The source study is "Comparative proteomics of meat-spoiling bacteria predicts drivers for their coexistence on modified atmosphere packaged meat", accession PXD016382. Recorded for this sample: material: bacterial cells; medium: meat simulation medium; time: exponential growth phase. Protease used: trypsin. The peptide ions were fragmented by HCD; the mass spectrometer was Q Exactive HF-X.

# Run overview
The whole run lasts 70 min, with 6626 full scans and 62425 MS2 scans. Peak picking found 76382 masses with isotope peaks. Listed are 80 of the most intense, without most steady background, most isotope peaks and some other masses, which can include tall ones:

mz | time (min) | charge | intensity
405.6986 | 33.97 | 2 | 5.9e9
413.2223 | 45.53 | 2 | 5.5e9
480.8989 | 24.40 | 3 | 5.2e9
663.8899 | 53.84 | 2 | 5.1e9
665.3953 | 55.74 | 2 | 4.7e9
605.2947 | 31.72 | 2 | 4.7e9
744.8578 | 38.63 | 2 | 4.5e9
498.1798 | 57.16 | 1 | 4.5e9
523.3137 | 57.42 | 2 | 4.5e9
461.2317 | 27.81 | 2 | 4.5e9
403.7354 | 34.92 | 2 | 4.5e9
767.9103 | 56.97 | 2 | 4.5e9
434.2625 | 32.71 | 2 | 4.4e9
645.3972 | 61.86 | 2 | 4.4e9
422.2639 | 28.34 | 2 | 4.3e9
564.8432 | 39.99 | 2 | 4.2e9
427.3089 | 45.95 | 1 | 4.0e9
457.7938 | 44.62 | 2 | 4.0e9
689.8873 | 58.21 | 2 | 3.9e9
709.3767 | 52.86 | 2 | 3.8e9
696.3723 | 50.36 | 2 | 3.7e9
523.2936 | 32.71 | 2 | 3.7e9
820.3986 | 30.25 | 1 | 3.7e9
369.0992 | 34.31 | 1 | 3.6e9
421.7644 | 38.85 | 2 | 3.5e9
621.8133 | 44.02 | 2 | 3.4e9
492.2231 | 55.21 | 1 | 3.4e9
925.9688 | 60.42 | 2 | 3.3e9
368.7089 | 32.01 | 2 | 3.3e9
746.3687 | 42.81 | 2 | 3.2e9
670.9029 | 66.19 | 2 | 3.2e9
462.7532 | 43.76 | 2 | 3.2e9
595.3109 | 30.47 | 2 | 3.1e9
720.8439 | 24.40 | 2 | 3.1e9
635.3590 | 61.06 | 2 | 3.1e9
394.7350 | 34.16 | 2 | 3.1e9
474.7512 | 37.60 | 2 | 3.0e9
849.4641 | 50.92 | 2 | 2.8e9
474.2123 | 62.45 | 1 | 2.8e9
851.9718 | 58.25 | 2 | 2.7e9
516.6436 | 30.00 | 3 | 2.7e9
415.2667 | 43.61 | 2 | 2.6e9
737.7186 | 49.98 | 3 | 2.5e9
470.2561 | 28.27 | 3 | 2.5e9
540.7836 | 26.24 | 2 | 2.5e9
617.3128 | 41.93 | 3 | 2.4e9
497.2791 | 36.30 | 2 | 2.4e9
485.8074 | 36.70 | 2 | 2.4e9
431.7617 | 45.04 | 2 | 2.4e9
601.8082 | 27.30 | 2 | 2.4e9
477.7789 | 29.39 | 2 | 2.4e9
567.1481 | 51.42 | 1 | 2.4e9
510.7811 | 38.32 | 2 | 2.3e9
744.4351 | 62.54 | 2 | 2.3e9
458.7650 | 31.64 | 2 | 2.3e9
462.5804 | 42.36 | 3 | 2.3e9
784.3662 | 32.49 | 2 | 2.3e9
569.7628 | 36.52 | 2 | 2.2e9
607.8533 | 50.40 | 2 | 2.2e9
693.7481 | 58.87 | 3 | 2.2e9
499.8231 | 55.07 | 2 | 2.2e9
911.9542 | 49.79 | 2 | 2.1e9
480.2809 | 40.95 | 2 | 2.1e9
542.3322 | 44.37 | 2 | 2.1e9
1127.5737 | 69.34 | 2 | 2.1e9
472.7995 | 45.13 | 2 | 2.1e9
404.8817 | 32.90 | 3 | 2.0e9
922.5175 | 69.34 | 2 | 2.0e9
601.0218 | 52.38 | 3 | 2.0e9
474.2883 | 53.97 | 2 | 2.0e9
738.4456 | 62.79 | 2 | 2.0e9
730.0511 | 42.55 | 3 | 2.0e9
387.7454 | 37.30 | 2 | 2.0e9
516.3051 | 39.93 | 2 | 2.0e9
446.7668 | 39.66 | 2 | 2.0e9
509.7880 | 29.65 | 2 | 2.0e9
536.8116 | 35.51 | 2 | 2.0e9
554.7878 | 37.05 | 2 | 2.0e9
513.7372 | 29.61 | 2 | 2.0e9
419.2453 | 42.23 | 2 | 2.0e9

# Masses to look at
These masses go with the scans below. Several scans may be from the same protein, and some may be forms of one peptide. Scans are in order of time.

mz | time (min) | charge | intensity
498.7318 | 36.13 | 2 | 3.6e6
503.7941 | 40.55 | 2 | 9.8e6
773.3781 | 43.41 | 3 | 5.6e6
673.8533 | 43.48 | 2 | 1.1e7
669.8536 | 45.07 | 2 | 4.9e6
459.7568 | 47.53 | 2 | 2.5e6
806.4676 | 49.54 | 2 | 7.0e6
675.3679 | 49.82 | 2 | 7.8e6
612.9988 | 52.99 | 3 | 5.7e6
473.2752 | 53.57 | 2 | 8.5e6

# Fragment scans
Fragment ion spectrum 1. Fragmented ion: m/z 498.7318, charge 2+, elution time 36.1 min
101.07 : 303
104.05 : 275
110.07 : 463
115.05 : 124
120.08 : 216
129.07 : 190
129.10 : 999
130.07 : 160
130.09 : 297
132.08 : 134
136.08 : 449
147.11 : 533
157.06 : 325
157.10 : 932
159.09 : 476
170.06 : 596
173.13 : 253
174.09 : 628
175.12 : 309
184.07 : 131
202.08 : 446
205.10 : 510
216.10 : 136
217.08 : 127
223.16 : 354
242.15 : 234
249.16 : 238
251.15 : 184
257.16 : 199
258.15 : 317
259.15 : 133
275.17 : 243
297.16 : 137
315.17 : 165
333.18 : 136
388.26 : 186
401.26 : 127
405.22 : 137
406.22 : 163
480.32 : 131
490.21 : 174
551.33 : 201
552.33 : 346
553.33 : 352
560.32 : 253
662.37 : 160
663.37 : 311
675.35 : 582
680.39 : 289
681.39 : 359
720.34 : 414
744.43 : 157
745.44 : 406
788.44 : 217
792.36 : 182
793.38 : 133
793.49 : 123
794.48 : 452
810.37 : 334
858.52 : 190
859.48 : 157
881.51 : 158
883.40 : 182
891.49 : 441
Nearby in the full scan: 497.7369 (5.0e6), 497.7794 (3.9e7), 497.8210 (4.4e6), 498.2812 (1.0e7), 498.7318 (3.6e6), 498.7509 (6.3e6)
Labelled peaks: {"y1": 147.11, "y3": 333.18, "y7": 810.37, "y1-NH3": 130.09, "y2-H2O": 258.15, "y3-H2O": 315.17, "y7-H2O": 792.36, "prec-NH3²⁺": 490.21, "imm F": 120.08, "imm W": 159.09}
First choice: WENSFGEK - outside chance

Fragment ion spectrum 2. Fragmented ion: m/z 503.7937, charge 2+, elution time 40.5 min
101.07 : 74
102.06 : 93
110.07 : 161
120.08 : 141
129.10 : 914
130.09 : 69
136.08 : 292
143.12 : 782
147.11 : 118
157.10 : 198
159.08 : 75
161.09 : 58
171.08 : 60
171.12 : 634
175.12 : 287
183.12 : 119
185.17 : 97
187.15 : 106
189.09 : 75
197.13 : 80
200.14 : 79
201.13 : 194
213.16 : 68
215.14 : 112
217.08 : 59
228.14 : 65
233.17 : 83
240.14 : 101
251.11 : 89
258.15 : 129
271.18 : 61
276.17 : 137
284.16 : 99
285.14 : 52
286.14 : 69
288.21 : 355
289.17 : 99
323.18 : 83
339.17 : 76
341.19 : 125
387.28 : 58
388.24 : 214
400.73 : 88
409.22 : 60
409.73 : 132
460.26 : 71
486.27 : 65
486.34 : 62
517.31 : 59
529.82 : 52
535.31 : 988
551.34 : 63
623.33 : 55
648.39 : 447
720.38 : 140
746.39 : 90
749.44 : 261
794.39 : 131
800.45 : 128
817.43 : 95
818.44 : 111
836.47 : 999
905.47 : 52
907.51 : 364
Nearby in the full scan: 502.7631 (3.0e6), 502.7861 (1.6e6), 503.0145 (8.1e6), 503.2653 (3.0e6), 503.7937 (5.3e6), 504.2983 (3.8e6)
Labelled peaks: {"y1": 175.12, "y2": 289.17, "y3": 388.24, "y4": 535.31, "y5": 648.39, "y6": 749.44, "y7": 836.47, "y8": 907.51, "b2": 171.12, "b3": 258.15, "b3-H2O": 240.14, "b4-H2O": 341.19, "a2": 143.12, "int(AS)": 159.08, "int(ST-CO)": 161.09, "int(ST-H2O)": 171.08, "int(TI-CO)": 187.15, "int(ST)": 189.09, "int(TI-H2O)": 197.13, "int(TI)": 215.14, "imm F": 120.08}
First choice: VASTIFVNR - secure
Another precursor seems to contribute: GVEVQAVHFHSPPYTSPR, charge 4, m/z 502.76; its peaks: b2 157.10, b3 286.14, y4 460.26, y5 623.33, y6 720.38, y7 817.43

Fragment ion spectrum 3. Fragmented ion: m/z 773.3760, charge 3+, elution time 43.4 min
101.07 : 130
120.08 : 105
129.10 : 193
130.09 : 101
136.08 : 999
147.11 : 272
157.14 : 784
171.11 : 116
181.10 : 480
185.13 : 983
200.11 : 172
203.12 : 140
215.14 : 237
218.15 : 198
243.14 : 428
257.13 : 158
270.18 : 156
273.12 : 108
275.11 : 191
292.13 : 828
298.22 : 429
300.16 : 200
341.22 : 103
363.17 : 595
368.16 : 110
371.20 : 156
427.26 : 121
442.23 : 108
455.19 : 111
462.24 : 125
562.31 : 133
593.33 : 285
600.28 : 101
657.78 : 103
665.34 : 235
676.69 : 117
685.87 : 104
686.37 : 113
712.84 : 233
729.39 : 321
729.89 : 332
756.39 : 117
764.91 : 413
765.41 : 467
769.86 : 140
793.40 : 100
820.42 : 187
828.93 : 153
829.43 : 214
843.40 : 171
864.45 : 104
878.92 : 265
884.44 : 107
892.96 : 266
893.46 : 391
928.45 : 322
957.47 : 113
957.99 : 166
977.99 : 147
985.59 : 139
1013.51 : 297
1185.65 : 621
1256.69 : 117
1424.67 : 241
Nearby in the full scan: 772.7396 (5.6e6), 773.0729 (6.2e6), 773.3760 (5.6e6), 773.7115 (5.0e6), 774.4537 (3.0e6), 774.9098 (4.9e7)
Labelled peaks: {"y1": 147.11, "y2": 218.15, "y13": 1424.67, "y13²⁺": 712.84, "y14²⁺": 769.86, "y15²⁺": 843.40, "y16²⁺": 878.92, "y17²⁺": 928.45, "y18²⁺": 977.99, "y19²⁺": 1013.51, "b2": 292.13, "b3": 363.17, "b4": 462.24, "b8": 893.46, "y1-H2O": 129.10, "y1-NH3": 130.09, "b2-NH3": 275.11, "b14-H2O²⁺": 729.89, "int(AVV)": 270.18, "int(AVVA)": 341.22, "imm Q": 101.07, "imm F": 120.08, "imm Y": 136.08}
First choice: YQAVVAFNPEASKADEESYAK at M+1 - probable

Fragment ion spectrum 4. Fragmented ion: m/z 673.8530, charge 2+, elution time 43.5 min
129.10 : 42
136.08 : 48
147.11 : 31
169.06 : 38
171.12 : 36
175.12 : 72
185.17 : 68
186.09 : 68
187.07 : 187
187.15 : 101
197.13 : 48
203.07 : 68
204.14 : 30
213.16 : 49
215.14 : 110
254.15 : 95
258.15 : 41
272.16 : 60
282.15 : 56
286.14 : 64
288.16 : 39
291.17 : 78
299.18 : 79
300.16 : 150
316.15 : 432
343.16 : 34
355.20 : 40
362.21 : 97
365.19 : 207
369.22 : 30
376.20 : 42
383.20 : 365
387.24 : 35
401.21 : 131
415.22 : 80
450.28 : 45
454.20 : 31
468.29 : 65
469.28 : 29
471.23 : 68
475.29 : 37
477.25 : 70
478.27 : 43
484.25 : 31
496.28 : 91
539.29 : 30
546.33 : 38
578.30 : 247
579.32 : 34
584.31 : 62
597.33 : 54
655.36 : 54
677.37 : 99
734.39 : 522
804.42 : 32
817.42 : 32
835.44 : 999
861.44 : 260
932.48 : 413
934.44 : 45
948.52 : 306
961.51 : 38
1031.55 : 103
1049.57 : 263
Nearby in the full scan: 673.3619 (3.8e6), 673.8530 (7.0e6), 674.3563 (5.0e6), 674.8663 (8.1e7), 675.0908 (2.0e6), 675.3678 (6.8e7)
Labelled peaks: {"y1": 147.11, "y2": 204.14, "y3": 291.17, "y4": 362.21, "y5": 475.29, "y6": 546.33, "y8": 804.42, "y9": 861.44, "y10": 932.48, "y11": 1031.55, "b2": 203.07, "b3": 316.15, "b4": 415.22, "y1-H2O": 129.10, "a3": 288.16, "int(LAS-H2O)": 254.15, "int(LAS)": 272.16}
First choice: SDLVAGEEALASGK - secure

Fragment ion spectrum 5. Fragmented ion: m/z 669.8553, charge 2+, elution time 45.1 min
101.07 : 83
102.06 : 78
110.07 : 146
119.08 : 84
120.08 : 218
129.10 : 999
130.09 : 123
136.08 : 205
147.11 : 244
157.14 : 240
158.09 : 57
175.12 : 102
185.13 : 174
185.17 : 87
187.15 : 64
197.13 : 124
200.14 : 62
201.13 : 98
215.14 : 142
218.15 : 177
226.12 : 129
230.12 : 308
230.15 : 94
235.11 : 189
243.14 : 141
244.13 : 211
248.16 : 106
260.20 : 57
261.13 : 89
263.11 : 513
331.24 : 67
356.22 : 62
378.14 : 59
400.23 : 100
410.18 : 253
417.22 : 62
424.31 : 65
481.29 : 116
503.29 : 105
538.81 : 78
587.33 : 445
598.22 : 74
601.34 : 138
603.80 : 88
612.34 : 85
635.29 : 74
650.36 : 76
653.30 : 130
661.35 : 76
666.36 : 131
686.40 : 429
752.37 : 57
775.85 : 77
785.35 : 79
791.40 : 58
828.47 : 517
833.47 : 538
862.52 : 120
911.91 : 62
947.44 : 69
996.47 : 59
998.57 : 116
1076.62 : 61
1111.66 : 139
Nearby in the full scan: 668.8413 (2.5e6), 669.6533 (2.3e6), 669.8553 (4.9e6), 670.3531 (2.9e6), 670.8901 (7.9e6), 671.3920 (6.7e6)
Labelled peaks: {"y1": 175.12, "y3": 417.22, "y5": 587.33, "y6": 686.40, "y7": 833.47, "y8²⁺": 481.29, "y9²⁺": 538.81, "y10²⁺": 612.34, "b2": 263.11, "b3": 378.14, "b5": 653.30, "b6": 752.37, "y1-NH3": 158.09, "b5-H2O": 635.29, "a2": 235.11, "imm Q": 101.07, "imm F": 120.08}
First choice: DFDKFVGLQNR - secure

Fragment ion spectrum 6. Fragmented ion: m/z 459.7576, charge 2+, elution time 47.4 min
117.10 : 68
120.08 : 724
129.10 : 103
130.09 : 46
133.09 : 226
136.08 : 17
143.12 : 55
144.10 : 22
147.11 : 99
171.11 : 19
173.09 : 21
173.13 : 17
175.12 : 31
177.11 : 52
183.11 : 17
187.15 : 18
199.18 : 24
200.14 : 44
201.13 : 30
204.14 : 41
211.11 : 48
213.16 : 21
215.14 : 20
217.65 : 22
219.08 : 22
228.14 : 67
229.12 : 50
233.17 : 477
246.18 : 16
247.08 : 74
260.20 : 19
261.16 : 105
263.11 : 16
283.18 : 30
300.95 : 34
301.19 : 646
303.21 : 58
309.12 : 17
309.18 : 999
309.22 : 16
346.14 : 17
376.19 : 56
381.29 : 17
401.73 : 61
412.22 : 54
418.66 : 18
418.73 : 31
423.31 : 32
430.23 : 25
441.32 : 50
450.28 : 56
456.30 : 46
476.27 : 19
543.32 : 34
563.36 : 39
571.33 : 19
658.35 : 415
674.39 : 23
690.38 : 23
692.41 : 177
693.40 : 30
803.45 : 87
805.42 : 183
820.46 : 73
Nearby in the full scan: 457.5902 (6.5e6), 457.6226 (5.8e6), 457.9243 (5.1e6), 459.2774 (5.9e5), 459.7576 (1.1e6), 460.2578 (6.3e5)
Labelled peaks: {"y1": 147.11, "y2": 204.14, "y3": 301.19, "y4": 430.23, "y5": 543.32, "y6": 658.35, "y7": 805.42, "b2": 261.16, "b3": 376.19, "y1-H2O": 129.10, "y1-NH3": 130.09, "y3-H2O": 283.18, "y4-H2O": 412.22, "a2": 233.17, "int(DL-CO)": 201.13, "int(DL)": 229.12, "int(FD)": 263.11, "imm F": 120.08}
First choice: LFDLEPGK - secure

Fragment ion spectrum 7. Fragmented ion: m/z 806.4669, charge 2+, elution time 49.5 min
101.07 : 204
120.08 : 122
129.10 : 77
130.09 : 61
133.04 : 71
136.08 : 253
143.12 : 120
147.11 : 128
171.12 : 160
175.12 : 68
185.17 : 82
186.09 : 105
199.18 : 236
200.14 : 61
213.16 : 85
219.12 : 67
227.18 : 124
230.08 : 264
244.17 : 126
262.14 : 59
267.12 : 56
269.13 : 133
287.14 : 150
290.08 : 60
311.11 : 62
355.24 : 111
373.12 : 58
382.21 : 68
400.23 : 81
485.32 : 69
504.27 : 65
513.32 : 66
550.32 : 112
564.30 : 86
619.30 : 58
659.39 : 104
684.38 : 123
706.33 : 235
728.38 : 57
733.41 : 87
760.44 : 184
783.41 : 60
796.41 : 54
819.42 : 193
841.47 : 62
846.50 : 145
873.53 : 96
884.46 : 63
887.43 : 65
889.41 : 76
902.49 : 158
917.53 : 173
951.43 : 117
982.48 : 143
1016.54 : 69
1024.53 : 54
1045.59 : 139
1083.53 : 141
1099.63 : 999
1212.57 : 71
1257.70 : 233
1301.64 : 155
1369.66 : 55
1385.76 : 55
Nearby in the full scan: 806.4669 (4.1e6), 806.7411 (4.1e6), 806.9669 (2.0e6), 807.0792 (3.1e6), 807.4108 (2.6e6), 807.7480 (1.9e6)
Labelled peaks: {"y1": 175.12, "y6": 659.39, "y7": 760.44, "y8": 873.53, "y10": 1099.63, "y10²⁺": 550.32, "y12": 1257.70, "y13": 1385.76, "b2": 227.18, "b3": 355.24, "b5": 513.32, "y13-H2O²⁺": 684.38, "a2": 199.18, "a5": 485.32, "int(QGT-H2O)": 269.13, "int(QGT)": 287.14, "int(IQGT)": 400.23, "imm Q": 101.07}
First choice: LIQGTPEITGTLNVR - secure

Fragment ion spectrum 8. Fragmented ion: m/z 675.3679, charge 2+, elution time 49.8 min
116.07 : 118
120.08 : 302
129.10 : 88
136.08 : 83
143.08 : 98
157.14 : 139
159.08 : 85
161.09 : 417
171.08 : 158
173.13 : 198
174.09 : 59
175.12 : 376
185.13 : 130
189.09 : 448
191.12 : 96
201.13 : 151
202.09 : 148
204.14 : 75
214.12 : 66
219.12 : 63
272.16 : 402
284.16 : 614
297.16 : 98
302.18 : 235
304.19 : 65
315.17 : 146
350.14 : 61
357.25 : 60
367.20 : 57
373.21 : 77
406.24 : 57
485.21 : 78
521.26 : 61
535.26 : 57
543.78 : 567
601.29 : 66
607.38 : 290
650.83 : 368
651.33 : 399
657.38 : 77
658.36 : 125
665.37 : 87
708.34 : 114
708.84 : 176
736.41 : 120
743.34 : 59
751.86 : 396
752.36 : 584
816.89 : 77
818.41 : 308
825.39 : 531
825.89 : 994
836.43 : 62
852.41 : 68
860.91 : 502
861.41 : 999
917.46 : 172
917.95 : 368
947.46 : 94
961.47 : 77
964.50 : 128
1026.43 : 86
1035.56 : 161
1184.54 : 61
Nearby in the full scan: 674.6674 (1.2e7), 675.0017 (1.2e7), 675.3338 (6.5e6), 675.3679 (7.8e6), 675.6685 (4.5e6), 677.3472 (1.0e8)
Labelled peaks: {"y2": 204.14, "y3": 367.20, "y6": 665.37, "y7": 736.41, "y10": 1035.56, "b2": 202.09, "b3": 315.17, "y1-H2O": 129.10, "b3-H2O": 297.16, "a2": 174.09, "imm Y": 136.08}
First choice: NSIADIAGLQYGK - probable

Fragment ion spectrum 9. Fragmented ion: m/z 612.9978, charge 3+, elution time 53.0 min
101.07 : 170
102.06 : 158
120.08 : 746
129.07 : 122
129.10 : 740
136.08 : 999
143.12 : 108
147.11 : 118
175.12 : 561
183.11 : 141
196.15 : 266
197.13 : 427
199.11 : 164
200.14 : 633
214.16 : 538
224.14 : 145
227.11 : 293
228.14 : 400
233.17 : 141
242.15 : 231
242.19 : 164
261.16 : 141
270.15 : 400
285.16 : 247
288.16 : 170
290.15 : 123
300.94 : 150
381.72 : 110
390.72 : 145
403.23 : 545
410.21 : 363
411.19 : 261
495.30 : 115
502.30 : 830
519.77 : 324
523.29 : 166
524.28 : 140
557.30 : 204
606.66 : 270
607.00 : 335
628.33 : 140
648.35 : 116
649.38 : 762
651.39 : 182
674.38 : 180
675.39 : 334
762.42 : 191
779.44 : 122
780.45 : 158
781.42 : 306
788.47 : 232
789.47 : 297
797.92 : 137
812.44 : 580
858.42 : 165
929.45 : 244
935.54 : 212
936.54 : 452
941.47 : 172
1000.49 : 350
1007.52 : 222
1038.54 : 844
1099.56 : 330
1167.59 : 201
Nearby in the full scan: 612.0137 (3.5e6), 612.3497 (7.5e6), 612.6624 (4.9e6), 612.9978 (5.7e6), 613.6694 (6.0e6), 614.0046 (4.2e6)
Labelled peaks: {"y1": 175.12, "y2": 290.15, "y3": 403.23, "y4": 502.30, "y5": 649.38, "y6": 812.44, "y8": 1038.54, "y8²⁺": 519.77, "y9": 1167.59, "y10²⁺": 648.35, "y13²⁺": 797.92, "b2": 242.15, "b2-H2O": 224.14, "b4-H2O": 410.21, "b4-NH3": 411.19, "b5-H2O": 523.29, "b5-NH3": 524.28, "b6-H2O": 651.39, "b7-NH3": 781.42, "b7-H2O²⁺": 390.72, "b9-NH3": 1007.52, "a1": 101.07, "a2": 214.16, "prec-H2O³⁺": 606.66, "int(EP-CO)": 199.11, "int(EP)": 227.11, "int(LK)": 242.19, "imm E": 102.06, "imm F": 120.08, "imm Y": 136.08, "prec-H2O³⁺ isotope": 607.00}
First choice: QLADLKEPEYFVLDR at M+1 - secure

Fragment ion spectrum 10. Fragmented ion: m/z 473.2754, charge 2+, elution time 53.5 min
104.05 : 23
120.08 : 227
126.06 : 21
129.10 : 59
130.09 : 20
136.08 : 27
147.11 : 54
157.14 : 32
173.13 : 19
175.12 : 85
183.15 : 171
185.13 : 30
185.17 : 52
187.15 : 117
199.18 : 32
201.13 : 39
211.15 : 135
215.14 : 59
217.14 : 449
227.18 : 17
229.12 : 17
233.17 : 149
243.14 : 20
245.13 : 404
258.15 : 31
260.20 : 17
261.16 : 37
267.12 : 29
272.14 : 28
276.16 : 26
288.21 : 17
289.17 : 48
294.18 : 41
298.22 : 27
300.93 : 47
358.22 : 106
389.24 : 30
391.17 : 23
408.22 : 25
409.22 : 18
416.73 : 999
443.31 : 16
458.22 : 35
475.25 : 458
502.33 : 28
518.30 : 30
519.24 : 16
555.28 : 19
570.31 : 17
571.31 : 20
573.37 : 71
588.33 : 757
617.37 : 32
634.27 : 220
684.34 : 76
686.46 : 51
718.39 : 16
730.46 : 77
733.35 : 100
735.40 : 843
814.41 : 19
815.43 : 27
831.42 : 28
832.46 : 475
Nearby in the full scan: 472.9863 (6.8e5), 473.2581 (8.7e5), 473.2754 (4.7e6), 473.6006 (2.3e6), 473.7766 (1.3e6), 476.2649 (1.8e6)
Labelled peaks: {"y1": 175.12, "y2": 289.17, "y3": 475.25, "y4": 588.33, "y5": 735.40, "y6": 832.46, "y6²⁺": 416.73, "b2": 211.15, "b3": 358.22, "y2-NH3": 272.14, "y3-NH3": 458.22, "y4-NH3": 571.31, "y6-NH3": 815.43, "y6-NH3²⁺": 408.22, "a2": 183.15, "int(PF-CO)": 217.14, "int(FI-CO)": 233.17, "int(PF)": 245.13, "int(FI)": 261.16, "imm F": 120.08}
First choice: IPFIWNR - secure

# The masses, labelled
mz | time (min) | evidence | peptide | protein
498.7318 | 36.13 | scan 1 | WENSFGEK (only a guess) | FtsX-like permease family protein (A0AAW9K4I5), if the peptide is right
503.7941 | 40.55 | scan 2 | VASTIFVNR | FtsX-like permease family protein (A0AAW9K4I5)
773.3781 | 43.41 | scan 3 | YQAVVAFNPEASKADEESYAK at M+1 | FtsX-like permease family protein (A0AAW9K4I5)
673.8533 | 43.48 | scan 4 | SDLVAGEEALASGK | FtsX-like permease family protein (A0AAW9K4I5)
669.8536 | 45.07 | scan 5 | DFDKFVGLQNR | FtsX-like permease family protein (A0AAW9K4I5)
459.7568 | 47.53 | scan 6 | LFDLEPGK | FtsX-like permease family protein (A0AAW9K4I5)
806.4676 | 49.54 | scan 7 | LIQGTPEITGTLNVR | FtsX-like permease family protein (A0AAW9K4I5)
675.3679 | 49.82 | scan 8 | NSIADIAGLQYGK | FtsX-like permease family protein (A0AAW9K4I5)
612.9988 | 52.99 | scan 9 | QLADLKEPEYFVLDR at M+1 | FtsX-like permease family protein (A0AAW9K4I5)
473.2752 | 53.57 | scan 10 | IPFIWNR | FtsX-like permease family protein (A0AAW9K4I5)

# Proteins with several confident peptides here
- Scans 2, 3, 4, 5, 6, 7, 8, 9 and 10: 9 peptides of FtsX-like permease family protein (RAK27_01070, A0AAW9K4I5). These scans cover residues 465-478, 537-551, 714-720, 761-773, 777-812, 838-848, 870-877 and 949-957 of its 1101 residues. Scan 1 may belong here too.